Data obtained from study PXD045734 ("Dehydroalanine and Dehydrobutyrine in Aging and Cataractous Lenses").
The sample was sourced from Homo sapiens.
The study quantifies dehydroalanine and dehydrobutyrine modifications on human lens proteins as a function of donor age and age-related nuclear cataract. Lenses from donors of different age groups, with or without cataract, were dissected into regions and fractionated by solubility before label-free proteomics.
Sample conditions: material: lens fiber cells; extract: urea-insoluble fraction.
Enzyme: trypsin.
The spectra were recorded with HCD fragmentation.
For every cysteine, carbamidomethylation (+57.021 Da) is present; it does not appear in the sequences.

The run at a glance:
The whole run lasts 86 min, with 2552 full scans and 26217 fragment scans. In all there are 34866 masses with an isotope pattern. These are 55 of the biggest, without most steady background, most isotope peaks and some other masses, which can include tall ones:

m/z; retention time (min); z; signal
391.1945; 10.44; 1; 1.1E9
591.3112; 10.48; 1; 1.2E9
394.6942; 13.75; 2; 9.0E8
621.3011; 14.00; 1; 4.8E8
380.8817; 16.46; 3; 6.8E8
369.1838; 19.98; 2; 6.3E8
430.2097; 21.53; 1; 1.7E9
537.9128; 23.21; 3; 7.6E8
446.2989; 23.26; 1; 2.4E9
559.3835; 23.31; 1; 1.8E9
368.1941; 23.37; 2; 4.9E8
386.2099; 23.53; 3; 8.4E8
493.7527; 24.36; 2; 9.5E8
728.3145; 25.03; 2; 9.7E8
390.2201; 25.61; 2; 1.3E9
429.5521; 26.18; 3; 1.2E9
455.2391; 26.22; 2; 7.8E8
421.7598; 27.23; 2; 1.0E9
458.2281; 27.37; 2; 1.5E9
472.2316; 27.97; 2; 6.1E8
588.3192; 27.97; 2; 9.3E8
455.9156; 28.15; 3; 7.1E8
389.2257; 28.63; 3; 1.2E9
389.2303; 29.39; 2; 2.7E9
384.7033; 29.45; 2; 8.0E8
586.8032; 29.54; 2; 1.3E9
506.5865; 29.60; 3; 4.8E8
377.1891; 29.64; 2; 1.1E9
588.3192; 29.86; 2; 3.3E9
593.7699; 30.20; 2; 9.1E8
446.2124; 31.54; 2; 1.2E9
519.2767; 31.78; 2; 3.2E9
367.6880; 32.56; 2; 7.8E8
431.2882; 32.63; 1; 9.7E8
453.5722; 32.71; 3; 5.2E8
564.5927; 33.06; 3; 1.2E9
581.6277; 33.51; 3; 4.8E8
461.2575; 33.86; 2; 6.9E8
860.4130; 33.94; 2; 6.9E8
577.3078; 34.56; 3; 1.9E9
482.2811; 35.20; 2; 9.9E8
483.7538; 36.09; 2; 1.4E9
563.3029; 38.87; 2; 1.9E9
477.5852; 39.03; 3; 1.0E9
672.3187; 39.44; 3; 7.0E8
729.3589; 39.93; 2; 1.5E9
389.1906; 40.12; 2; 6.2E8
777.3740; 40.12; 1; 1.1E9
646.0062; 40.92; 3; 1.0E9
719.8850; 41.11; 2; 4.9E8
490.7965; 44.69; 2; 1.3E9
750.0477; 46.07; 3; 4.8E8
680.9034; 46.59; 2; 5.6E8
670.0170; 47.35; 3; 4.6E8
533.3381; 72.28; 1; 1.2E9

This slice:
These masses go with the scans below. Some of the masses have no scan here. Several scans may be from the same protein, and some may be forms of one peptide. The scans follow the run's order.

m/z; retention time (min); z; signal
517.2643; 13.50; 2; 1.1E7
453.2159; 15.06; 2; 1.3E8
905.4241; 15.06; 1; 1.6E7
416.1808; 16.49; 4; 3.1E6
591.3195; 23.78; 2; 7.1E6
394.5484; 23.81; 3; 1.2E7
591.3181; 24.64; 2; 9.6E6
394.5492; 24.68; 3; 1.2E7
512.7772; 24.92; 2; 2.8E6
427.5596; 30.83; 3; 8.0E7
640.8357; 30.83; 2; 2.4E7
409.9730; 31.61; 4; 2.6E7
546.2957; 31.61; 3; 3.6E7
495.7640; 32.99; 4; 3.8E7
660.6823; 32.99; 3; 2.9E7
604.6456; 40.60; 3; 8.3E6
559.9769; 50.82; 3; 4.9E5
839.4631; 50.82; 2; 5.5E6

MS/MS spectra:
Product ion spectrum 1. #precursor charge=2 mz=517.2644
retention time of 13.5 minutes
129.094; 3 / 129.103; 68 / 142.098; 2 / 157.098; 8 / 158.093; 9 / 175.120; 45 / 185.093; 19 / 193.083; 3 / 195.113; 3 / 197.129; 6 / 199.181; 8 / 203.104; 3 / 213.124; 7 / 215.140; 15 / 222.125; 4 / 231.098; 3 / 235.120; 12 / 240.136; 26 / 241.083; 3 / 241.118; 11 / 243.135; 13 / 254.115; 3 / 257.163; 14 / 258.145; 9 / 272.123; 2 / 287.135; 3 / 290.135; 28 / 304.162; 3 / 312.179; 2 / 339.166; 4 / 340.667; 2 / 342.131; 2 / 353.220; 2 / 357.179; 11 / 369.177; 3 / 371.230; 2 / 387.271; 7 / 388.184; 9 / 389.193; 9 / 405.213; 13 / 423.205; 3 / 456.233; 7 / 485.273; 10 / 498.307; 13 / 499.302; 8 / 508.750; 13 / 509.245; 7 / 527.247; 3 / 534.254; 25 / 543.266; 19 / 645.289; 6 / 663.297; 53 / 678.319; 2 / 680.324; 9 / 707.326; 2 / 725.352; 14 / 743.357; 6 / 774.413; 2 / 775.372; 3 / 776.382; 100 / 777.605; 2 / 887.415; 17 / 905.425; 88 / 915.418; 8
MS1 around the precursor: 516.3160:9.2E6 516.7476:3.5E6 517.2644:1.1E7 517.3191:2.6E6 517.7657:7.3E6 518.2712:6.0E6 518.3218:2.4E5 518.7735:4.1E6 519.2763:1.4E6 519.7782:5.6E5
Identified fragments:
| m/z | ion |
|---|---|
| 175.120 | y1+ |
| 304.162 | y2+ |
| 405.213 | y3+ |
| 534.254 | y4+ |
| 663.297 | y5+ |
| 776.382 | y6+ |
| 905.425 | y7+ |
| 258.145 | b2+ |
| 371.230 | b3+ |
| 158.093 | y1-NH3+ |
| 287.135 | y2-NH3+ |
| 388.184 | y3-NH3+ |
| 645.289 | y5-H2O+ |
| 887.415 | y7-H2O+ |
| 240.136 | b2-H2O+ |
| 241.118 | b2-NH3+ |
| 353.220 | b3-H2O+ |
| 508.750 | p-NH3++ |
| 203.104 | int ET-CO |
| 215.140 | int EI-CO |
| 231.098 | int ET |
| 243.135 | int EI |
Peptide: KEIEETER
Probability correct: 0.99

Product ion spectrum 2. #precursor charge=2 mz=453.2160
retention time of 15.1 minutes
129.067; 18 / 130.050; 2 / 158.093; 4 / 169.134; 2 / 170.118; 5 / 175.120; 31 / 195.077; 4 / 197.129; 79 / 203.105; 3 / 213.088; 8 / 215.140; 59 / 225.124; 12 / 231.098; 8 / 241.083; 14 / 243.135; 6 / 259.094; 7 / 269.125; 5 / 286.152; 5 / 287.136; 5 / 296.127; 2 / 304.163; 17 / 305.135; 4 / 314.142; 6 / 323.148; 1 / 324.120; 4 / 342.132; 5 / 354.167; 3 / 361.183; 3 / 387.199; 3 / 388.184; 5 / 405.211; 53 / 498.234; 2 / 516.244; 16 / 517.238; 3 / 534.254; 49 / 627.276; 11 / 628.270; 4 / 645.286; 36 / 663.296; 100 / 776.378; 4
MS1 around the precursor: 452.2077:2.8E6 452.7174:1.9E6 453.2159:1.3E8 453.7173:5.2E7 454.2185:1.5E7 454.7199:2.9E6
Relative to scan 1, this peptide measures about 128.10 Da lighter. Recurring here: scan 1's y1+, y2+, y3+, y4+, y5+ and y6+. Shifted by that mass: that scan's b3+ to 243.135 (b2+ here).
Identified fragments:
| m/z | ion |
|---|---|
| 175.120 | y1+ |
| 304.163 | y2+ |
| 405.211 | y3+ |
| 534.254 | y4+ |
| 663.296 | y5+ |
| 776.378 | y6+ |
| 243.135 | b2+ |
| 158.093 | y1-NH3+ |
| 286.152 | y2-H2O+ |
| 287.136 | y2-NH3+ |
| 387.199 | y3-H2O+ |
| 388.184 | y3-NH3+ |
| 516.244 | y4-H2O+ |
| 645.286 | y5-H2O+ |
| 323.148 | y5-H2O++ |
| 225.124 | b2-H2O+ |
| 354.167 | b3-H2O+ |
| 215.140 | a2+ |
| 203.105 | int ET-CO |
| 213.088 | int ET-H2O |
| 231.098 | int ET |
| 241.083 | int EE-H2O |
| 259.094 | int EE |
Peptide: EIEETER
Probability correct: 0.99

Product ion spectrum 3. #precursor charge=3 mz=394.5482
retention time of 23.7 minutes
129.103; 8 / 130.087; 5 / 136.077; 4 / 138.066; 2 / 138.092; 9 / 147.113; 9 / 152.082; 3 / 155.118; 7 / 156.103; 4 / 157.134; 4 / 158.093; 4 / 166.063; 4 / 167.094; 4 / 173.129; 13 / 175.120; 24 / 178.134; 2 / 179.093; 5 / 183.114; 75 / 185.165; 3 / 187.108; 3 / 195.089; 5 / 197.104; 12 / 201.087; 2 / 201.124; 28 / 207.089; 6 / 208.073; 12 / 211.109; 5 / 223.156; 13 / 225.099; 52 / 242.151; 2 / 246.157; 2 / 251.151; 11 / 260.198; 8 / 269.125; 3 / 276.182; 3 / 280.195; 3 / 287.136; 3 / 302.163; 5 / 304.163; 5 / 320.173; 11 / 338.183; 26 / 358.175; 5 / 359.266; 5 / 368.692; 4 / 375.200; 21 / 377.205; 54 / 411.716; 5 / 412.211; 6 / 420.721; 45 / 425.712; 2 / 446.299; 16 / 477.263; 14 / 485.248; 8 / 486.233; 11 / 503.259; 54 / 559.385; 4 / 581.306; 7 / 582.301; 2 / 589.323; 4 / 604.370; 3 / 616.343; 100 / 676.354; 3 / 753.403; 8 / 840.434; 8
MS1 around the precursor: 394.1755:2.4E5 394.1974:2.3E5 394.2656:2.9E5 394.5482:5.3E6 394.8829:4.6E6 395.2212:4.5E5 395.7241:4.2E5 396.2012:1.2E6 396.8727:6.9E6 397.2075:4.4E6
Identified fragments:
| m/z | ion |
|---|---|
| 175.120 | y1+ |
| 304.163 | y2+ |
| 375.200 | y3+ |
| 503.259 | y4+ |
| 616.343 | y5+ |
| 753.403 | y6+ |
| 377.205 | y6++ |
| 840.434 | y7+ |
| 420.721 | y7++ |
| 477.263 | y8++ |
| 158.093 | y1-NH3+ |
| 287.136 | y2-NH3+ |
| 358.175 | y3-NH3+ |
| 485.248 | y4-H2O+ |
| 486.233 | y4-NH3+ |
| 368.692 | y6-NH3++ |
| 411.716 | y7-H2O++ |
| 412.211 | y7-NH3++ |
| 211.109 | b2-H2O+ |
| 201.124 | a2+ |
| 197.104 | int SH-CO |
| 201.087 | int AQ[+0.9840] |
| 207.089 | int SH-H2O |
| 223.156 | int HL-CO |
| 225.099 | int SH |
| 242.151 | int LQ |
| 251.151 | int HL |
| 320.173 | int LSH-H2O |
| 338.183 | int LSH |
Peptide: EVLSHLQAQ[+0.9840]R
Probability correct: 0.99

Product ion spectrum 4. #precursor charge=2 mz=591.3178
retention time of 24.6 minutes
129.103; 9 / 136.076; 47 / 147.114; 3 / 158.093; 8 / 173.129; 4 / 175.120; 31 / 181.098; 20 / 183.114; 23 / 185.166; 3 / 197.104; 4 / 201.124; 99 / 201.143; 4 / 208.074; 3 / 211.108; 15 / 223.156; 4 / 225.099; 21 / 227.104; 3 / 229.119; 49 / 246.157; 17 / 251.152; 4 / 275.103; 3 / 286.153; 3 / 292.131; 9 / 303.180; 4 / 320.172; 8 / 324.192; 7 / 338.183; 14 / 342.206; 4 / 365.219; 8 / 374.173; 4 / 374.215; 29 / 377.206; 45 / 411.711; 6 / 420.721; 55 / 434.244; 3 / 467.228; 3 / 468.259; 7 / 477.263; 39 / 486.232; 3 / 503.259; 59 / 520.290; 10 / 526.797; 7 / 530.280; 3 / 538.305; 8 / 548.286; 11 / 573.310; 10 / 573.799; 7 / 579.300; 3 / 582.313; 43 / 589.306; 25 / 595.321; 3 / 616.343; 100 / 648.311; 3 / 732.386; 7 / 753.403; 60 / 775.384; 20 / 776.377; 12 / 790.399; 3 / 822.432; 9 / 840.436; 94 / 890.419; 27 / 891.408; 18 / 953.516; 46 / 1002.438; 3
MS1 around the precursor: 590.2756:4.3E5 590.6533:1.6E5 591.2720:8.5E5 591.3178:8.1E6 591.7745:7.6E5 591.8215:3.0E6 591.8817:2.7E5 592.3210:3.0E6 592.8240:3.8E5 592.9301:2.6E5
The same neutral mass as scan 3, at another charge. A modification may sit on another residue here, which would move the fragments between the two sites. Shared peaks include that scan's y1+, y4+, y5+, y6+, y6++, y7+, y7++ and y8++.
Identified fragments:
| m/z | ion |
|---|---|
| 175.120 | y1+ |
| 303.180 | y2+ |
| 374.215 | y3+ |
| 503.259 | y4+ |
| 616.343 | y5+ |
| 753.403 | y6+ |
| 377.206 | y6++ |
| 840.436 | y7+ |
| 420.721 | y7++ |
| 953.516 | y8+ |
| 477.263 | y8++ |
| 526.797 | y9++ |
| 229.119 | b2+ |
| 342.206 | b3+ |
| 158.093 | y1-NH3+ |
| 286.153 | y2-NH3+ |
| 486.232 | y4-NH3+ |
| 822.432 | y7-H2O+ |
| 468.259 | y8-H2O++ |
| 211.108 | b2-H2O+ |
| 324.192 | b3-H2O+ |
| 548.286 | b5-H2O+ |
| 201.124 | a2+ |
| 582.313 | p-H2O++ |
| 197.104 | int SH-CO |
| 223.156 | int HL-CO |
| 225.099 | int SH |
| 251.152 | int HL |
| 320.172 | int LSH-H2O |
| 338.183 | int LSH |
| 467.228 | int SHLQ[+0.9840] |
Peptide: EVLSHLQ[+0.9840]AQR
Probability correct: 0.99

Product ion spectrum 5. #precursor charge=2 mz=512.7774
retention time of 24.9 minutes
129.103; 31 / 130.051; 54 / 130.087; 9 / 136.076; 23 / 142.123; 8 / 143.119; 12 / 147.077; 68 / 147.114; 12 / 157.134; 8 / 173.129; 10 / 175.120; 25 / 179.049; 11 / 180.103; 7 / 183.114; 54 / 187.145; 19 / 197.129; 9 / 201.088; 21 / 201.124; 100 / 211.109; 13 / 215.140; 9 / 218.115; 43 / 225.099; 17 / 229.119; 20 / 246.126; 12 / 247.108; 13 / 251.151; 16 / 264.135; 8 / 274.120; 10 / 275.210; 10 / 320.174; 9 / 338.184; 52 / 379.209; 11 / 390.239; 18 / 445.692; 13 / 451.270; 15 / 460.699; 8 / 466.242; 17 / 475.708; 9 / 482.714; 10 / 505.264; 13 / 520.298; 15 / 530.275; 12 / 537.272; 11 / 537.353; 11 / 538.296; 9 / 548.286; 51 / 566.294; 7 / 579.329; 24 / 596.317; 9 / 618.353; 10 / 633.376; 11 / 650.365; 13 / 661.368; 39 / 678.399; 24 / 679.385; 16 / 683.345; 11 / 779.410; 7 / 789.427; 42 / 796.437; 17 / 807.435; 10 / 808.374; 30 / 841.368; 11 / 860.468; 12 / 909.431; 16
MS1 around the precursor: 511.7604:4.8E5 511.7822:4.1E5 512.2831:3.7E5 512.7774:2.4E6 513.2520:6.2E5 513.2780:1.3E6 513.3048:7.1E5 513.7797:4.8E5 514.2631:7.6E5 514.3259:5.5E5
Compared with scan 4, this peptide measures about 157.08 Da lighter. The peaks in common include that scan's b2+. Shifted by that mass: that scan's y6+ to 596.317 (y5+ here), y7+ to 683.345 (y6+ here), y8+ to 796.437 (y7+ here).
Identified fragments:
| m/z | ion |
|---|---|
| 147.077 | y1+ |
| 218.115 | y2+ |
| 596.317 | y5+ |
| 683.345 | y6+ |
| 796.437 | y7+ |
| 229.119 | b2+ |
| 566.294 | b5+ |
| 679.385 | b6+ |
| 807.435 | b7+ |
| 130.051 | y1-NH3+ |
| 201.088 | y2-NH3+ |
| 779.410 | y7-NH3+ |
| 211.109 | b2-H2O+ |
| 548.286 | b5-H2O+ |
| 661.368 | b6-H2O+ |
| 789.427 | b7-H2O+ |
| 860.468 | b8-H2O+ |
| 201.124 | a2+ |
| 225.099 | int SH |
| 251.151 | int HL |
| 320.174 | int LSH-H2O |
| 338.184 | int LSH |
| 379.209 | int HLQ |
| 451.270 | int LSHL |
| 466.242 | int SHLQ |
Peptide: EVLSHLQAQ
Probability correct: 0.99

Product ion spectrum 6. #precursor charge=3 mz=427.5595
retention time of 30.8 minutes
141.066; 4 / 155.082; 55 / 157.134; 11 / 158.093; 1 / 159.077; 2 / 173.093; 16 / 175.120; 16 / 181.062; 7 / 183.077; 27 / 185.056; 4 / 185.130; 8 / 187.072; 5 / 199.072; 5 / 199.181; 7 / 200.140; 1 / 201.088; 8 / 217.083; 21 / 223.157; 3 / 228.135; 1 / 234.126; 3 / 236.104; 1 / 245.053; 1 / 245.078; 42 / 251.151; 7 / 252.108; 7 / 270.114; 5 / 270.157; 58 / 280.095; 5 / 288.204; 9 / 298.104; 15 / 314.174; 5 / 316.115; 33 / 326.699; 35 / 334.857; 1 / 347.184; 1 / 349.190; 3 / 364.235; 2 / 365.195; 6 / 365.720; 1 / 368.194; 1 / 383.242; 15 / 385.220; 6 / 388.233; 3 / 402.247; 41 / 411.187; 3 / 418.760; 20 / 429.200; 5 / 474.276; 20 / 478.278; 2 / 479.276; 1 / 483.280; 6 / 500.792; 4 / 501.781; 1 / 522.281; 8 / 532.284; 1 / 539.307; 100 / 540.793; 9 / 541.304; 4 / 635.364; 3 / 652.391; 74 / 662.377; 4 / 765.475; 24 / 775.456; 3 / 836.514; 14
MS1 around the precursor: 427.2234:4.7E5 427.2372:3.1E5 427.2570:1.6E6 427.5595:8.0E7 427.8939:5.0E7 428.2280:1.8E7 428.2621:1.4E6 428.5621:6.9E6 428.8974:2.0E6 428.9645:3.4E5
Identified fragments:
| m/z | ion |
|---|---|
| 175.120 | y1+ |
| 288.204 | y2+ |
| 402.247 | y3+ |
| 539.307 | y4+ |
| 270.157 | y4++ |
| 652.391 | y5+ |
| 326.699 | y5++ |
| 765.475 | y6+ |
| 383.242 | y6++ |
| 836.514 | y7+ |
| 418.760 | y7++ |
| 483.280 | y8++ |
| 540.793 | y9++ |
| 201.088 | b2+ |
| 316.115 | b3+ |
| 158.093 | y1-NH3+ |
| 385.220 | y3-NH3+ |
| 522.281 | y4-NH3+ |
| 635.364 | y5-NH3+ |
| 474.276 | y8-H2O++ |
| 532.284 | y9-NH3++ |
| 183.077 | b2-H2O+ |
| 298.104 | b3-H2O+ |
| 173.093 | a2+ |
| 157.134 | int AL-CO |
| 159.077 | int AD-CO |
| 185.130 | int AL |
| 187.072 | int AD |
| 200.140 | int NL-CO |
| 217.083 | int DE-CO |
| 223.157 | int LH-CO |
| 228.135 | int NL |
| 245.078 | int DE |
| 251.151 | int LH |
| 252.108 | int HN |
| 314.174 | int EAL |
| 364.235 | int LLH |
| 365.195 | int LHN |
| 429.200 | int DEAL |
| 478.278 | int LLHN |
Peptide: EADEALLHNLR
Probability correct: 0.99

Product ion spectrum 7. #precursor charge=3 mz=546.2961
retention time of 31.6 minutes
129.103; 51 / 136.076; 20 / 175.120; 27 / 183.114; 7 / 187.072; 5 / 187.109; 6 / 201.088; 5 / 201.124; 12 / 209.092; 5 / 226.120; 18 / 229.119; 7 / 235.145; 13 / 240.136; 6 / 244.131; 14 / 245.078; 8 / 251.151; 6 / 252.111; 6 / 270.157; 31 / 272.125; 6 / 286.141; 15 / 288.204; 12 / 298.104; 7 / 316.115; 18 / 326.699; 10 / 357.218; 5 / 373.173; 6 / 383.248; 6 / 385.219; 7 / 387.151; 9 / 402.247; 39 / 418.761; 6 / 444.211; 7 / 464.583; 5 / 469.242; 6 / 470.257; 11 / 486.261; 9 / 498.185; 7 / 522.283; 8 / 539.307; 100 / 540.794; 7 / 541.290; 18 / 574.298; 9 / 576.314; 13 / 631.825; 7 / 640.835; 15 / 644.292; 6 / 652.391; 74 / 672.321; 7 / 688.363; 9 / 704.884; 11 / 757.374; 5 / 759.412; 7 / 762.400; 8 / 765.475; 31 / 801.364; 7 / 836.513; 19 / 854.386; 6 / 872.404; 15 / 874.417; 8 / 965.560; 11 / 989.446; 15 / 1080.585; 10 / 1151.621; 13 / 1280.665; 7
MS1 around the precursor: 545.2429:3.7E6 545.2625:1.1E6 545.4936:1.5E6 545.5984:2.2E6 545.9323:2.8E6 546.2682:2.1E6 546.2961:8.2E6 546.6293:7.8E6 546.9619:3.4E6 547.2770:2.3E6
Against scan 6, the neutral mass is about 356.21 Da heavier. Recurring here: scan 6's y4+, y4++, y5+, y5++, y6+, y7+, y7++ and y9++. Shifted by that mass: scan 6's b3+ to 672.321 (b6+ here).
Identified fragments:
| m/z | ion |
|---|---|
| 175.120 | y1+ |
| 288.204 | y2+ |
| 402.247 | y3+ |
| 539.307 | y4+ |
| 270.157 | y4++ |
| 652.391 | y5+ |
| 326.699 | y5++ |
| 765.475 | y6+ |
| 836.513 | y7+ |
| 418.761 | y7++ |
| 965.560 | y8+ |
| 1080.585 | y9+ |
| 540.794 | y9++ |
| 1151.621 | y10+ |
| 576.314 | y10++ |
| 1280.665 | y11+ |
| 640.835 | y11++ |
| 704.884 | y12++ |
| 470.257 | y12+++ |
| 762.400 | y13++ |
| 229.119 | b2+ |
| 357.218 | b3+ |
| 486.261 | b4+ |
| 672.321 | b6+ |
| 801.364 | b7+ |
| 872.404 | b8+ |
| 385.219 | y3-NH3+ |
| 522.283 | y4-NH3+ |
| 631.825 | y11-H2O++ |
| 854.386 | b8-H2O+ |
| 201.124 | a2+ |
| 187.072 | int AD |
| 201.088 | int EA |
| 244.131 | int N[+0.9840]K |
| 245.078 | int DE |
| 251.151 | int LH |
| 252.111 | int HN |
| 298.104 | int EAD-H2O |
| 316.115 | int EAD |
| 373.173 | int N[+0.9840]KE |
| 387.151 | int ADEA |
| 444.211 | int N[+0.9840]KEA |
Peptide: LN[+0.9840]KEADEALLHNLR
Probability correct: 0.99

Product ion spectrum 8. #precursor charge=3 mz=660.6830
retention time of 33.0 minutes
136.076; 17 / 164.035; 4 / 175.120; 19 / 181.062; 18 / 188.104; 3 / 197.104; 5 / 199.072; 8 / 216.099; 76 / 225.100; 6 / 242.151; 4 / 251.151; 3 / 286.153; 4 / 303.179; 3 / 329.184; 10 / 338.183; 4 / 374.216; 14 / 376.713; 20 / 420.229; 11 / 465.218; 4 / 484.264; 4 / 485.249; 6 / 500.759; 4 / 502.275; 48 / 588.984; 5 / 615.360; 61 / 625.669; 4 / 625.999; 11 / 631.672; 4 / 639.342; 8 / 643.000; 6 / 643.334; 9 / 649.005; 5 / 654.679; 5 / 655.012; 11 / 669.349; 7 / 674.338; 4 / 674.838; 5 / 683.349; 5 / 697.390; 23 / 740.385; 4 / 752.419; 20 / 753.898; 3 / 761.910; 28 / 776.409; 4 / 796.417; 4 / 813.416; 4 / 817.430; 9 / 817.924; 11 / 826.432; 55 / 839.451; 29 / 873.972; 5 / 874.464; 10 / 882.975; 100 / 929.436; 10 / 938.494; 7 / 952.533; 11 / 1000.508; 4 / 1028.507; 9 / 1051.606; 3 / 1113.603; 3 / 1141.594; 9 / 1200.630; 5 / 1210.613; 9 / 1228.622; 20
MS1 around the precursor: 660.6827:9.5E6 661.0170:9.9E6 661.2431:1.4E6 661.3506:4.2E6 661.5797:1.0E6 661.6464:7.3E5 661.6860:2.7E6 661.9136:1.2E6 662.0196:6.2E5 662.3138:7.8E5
Against scan 4, this peptide measures about 798.41 Da heavier. Recurring here: that scan's y1+, y2+ and y3+.
Identified fragments:
| m/z | ion |
|---|---|
| 175.120 | y1+ |
| 303.179 | y2+ |
| 374.216 | y3+ |
| 502.275 | y4+ |
| 615.360 | y5+ |
| 752.419 | y6+ |
| 376.713 | y6++ |
| 839.451 | y7+ |
| 420.229 | y7++ |
| 952.533 | y8+ |
| 1051.606 | y9+ |
| 697.390 | y12++ |
| 761.910 | y13++ |
| 826.432 | y14++ |
| 882.975 | y15++ |
| 588.984 | y15+++ |
| 631.672 | y16+++ |
| 216.099 | b2+ |
| 329.184 | b3+ |
| 929.436 | b8+ |
| 465.218 | b8++ |
| 1028.507 | b9+ |
| 1141.594 | b10+ |
| 1228.622 | b11+ |
| 683.349 | b12++ |
| 286.153 | y2-NH3+ |
| 484.264 | y4-H2O+ |
| 485.249 | y4-NH3+ |
| 817.430 | y14-H2O++ |
| 817.924 | y14-NH3++ |
| 873.972 | y15-H2O++ |
| 874.464 | y15-NH3++ |
| 938.494 | y16-NH3++ |
| 199.072 | b2-NH3+ |
| 1210.613 | b11-H2O+ |
| 674.338 | b12-H2O++ |
| 188.104 | a2+ |
| 1000.508 | a9+ |
| 1200.630 | a11+ |
| 654.679 | p-H2O+++ |
| 655.012 | p-NH3+++ |
| 197.104 | int SH-CO |
| 225.100 | int SH |
| 242.151 | int QL |
| 251.151 | int HL |
| 338.183 | int LSH |
| 674.838 | b12-H2O++ isotope |
Peptide: SQLEEGREVLSHLQAQR
Probability correct: 0.99

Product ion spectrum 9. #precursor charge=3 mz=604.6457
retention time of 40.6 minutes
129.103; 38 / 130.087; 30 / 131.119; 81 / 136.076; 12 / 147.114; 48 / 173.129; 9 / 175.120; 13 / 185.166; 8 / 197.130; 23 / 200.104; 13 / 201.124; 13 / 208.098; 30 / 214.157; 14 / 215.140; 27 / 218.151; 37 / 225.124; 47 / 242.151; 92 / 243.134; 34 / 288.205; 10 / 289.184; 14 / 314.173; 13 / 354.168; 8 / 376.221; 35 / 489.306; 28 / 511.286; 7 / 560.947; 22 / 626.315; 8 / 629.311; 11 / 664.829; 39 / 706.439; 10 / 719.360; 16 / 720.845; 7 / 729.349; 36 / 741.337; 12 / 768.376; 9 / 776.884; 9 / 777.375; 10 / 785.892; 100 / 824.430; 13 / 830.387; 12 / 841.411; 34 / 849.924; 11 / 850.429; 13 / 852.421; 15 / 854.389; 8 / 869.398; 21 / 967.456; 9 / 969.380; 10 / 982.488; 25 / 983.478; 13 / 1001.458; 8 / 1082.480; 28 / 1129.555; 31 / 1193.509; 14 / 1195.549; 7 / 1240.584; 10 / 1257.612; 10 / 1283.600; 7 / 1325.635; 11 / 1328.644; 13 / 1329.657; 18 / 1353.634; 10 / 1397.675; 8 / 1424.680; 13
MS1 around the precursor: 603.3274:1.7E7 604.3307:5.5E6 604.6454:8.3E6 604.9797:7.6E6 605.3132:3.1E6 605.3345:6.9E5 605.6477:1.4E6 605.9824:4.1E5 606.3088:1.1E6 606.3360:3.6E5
Identified fragments:
| m/z | ion |
|---|---|
| 147.114 | y1+ |
| 218.151 | y2+ |
| 376.221 | y4+ |
| 489.306 | y5+ |
| 626.315 | y6+ |
| 741.337 | y7+ |
| 869.398 | y8+ |
| 982.488 | y9+ |
| 1129.555 | y10+ |
| 1257.612 | y11+ |
| 629.311 | y11++ |
| 1328.644 | y12+ |
| 664.829 | y12++ |
| 729.349 | y13++ |
| 785.892 | y14++ |
| 849.924 | y15++ |
| 242.151 | b2+ |
| 129.103 | y1-H2O+ |
| 130.087 | y1-NH3+ |
| 201.124 | y2-NH3+ |
| 1240.584 | y11-NH3+ |
| 776.884 | y14-H2O++ |
| 777.375 | y14-NH3++ |
| 841.411 | y15-NH3++ |
| 225.124 | b2-NH3+ |
| 214.157 | a2+ |
| 200.104 | int AQ |
| 215.140 | int LE-CO |
| 243.134 | int LE |
| 314.173 | int LEA |
| 850.429 | y15++ isotope |
| 1329.657 | y12+ isotope |
Peptide: LQLEAQFLQDDISAAK, carrying a sodium ion in place of a proton (+21.982 Da) at an undetermined site
Probability correct: 0.90

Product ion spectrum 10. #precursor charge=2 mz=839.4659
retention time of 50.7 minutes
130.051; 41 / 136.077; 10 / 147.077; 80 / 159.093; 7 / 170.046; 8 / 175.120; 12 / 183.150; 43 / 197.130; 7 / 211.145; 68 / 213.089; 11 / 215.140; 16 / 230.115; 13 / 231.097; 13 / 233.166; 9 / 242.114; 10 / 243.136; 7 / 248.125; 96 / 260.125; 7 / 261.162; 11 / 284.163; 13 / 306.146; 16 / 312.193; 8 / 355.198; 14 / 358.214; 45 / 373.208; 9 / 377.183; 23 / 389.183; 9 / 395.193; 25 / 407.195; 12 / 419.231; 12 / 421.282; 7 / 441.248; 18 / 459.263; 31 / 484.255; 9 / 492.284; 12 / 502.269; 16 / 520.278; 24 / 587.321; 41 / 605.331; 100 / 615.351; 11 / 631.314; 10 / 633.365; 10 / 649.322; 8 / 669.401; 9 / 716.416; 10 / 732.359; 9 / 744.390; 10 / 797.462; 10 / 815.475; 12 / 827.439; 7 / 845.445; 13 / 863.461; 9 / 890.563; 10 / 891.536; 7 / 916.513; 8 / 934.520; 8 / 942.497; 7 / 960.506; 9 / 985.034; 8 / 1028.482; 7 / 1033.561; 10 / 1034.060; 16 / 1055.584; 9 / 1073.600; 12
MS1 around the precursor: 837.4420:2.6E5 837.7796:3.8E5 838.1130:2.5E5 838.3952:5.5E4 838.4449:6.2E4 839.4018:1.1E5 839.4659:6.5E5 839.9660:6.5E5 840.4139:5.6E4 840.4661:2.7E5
Identified fragments:
| m/z | ion |
|---|---|
| 147.077 | y1+ |
| 248.125 | y2+ |
| 395.193 | y3+ |
| 605.331 | y5+ |
| 815.475 | y7+ |
| 916.513 | y8+ |
| 215.140 | b2+ |
| 373.208 | b4+ |
| 520.278 | b5+ |
| 633.365 | b6+ |
| 863.461 | b8+ |
| 960.506 | b9+ |
| 1073.600 | b10+ |
| 130.051 | y1-NH3+ |
| 230.115 | y2-H2O+ |
| 231.097 | y2-NH3+ |
| 377.183 | y3-H2O+ |
| 587.321 | y5-H2O+ |
| 797.462 | y7-H2O+ |
| 197.130 | b2-H2O+ |
| 284.163 | b3-H2O+ |
| 355.198 | b4-H2O+ |
| 502.269 | b5-H2O+ |
| 615.351 | b6-H2O+ |
| 744.390 | b7-H2O+ |
| 845.445 | b8-H2O+ |
| 942.497 | b9-H2O+ |
| 1055.584 | b10-H2O+ |
| 492.284 | a5+ |
| 183.150 | int PI-CO |
| 211.145 | int PI |
| 233.166 | int FI-CO |
| 242.114 | int TSA-H2O |
| 243.136 | int IE |
| 260.125 | int TSA |
| 261.162 | int FI |
| 306.146 | int SAF |
| 312.193 | int TPI |
| 358.214 | int PLF |
| 407.195 | int TSAF |
| 419.231 | int SAFI |
| 421.282 | int PIPL |
| 459.263 | int PLFT |
| 669.401 | int PIPLFT |
Peptide: LTSAFIETPIPLFTQ
Probability correct: 0.99

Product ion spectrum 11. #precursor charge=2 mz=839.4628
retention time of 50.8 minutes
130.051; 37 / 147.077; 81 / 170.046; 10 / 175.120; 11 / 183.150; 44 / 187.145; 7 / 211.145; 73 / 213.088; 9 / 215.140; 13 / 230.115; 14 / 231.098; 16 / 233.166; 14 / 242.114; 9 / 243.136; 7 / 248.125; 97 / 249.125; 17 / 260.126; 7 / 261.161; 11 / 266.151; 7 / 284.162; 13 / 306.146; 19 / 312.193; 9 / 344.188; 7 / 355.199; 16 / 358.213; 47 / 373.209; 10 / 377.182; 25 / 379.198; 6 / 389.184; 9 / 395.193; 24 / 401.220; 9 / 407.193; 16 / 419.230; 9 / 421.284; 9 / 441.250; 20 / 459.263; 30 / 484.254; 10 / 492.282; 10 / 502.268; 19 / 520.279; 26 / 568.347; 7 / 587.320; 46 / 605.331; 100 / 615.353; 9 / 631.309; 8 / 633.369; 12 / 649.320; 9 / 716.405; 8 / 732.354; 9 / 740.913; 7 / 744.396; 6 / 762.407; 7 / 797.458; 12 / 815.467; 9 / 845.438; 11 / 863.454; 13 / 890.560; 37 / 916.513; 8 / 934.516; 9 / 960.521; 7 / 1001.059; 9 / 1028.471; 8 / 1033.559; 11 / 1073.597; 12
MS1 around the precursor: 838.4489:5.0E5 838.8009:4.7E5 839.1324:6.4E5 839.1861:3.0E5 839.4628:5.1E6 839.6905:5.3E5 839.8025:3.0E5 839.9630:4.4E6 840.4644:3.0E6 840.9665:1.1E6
The same precursor as scan 10 and at about the same time. The peaks in common include that scan's b8+, b10+, y1+, y2+, y3+, y5+, y7+ and y8+.
Identified fragments:
| m/z | ion |
|---|---|
| 147.077 | y1+ |
| 248.125 | y2+ |
| 395.193 | y3+ |
| 605.331 | y5+ |
| 815.467 | y7+ |
| 916.513 | y8+ |
| 215.140 | b2+ |
| 373.209 | b4+ |
| 520.279 | b5+ |
| 633.369 | b6+ |
| 762.407 | b7+ |
| 863.454 | b8+ |
| 1073.597 | b10+ |
| 130.051 | y1-NH3+ |
| 230.115 | y2-H2O+ |
| 231.098 | y2-NH3+ |
| 377.182 | y3-H2O+ |
| 587.320 | y5-H2O+ |
| 797.458 | y7-H2O+ |
| 284.162 | b3-H2O+ |
| 355.199 | b4-H2O+ |
| 502.268 | b5-H2O+ |
| 615.353 | b6-H2O+ |
| 744.396 | b7-H2O+ |
| 845.438 | b8-H2O+ |
| 187.145 | a2+ |
| 492.282 | a5+ |
| 183.150 | int PI-CO |
| 211.145 | int PI |
| 233.166 | int FI-CO |
| 242.114 | int TSA-H2O |
| 243.136 | int IE |
| 249.125 | int FT |
| 260.126 | int TSA |
| 261.161 | int FI |
| 306.146 | int SAF |
| 312.193 | int TPI |
| 358.213 | int PLF |
| 407.193 | int TSAF |
| 419.230 | int SAFI |
| 421.284 | int PIPL |
| 459.263 | int PLFT |
| 568.347 | int PIPLF |
Peptide: LTSAFIETPIPLFTQ
Probability correct: 0.99

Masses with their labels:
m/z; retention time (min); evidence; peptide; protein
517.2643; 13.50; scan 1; KEIEETER; BFSP1
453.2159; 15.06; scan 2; EIEETER; BFSP1
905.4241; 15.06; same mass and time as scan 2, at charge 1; EIEETER; BFSP1
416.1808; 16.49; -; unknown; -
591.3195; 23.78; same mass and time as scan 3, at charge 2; EVLSHLQAQ[+0.9840]R; BFSP1
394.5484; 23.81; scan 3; EVLSHLQAQ[+0.9840]R; BFSP1
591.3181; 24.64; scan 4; EVLSHLQ[+0.9840]AQR; BFSP1
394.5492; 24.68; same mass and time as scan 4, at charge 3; EVLSHLQ[+0.9840]AQR; BFSP1
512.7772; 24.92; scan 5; EVLSHLQAQ; BFSP1
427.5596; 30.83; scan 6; EADEALLHNLR; BFSP1
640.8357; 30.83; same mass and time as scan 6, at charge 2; EADEALLHNLR; BFSP1
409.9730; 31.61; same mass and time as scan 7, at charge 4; LN[+0.9840]KEADEALLHNLR; BFSP1
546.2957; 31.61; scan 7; LN[+0.9840]KEADEALLHNLR; BFSP1
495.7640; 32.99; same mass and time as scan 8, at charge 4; SQLEEGREVLSHLQAQR; BFSP1
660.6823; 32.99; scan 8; SQLEEGREVLSHLQAQR; BFSP1
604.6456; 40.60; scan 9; LQLEAQFLQDDISAAK with a sodium ion in place of a proton (+21.982 Da) (unlocalised); BFSP1
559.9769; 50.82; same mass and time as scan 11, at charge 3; LTSAFIETPIPLFTQ; BFSP1
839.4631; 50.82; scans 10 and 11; LTSAFIETPIPLFTQ; BFSP1

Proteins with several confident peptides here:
- Scans 1, 2, 3, 4, 5, 6, 7, 8, 9, 10 and 11: 9 peptides of Filensin (BFSP1, Q12934). These scans cover residues 144-173, 223-239, 276-283 and 320-334 of its 665 residues.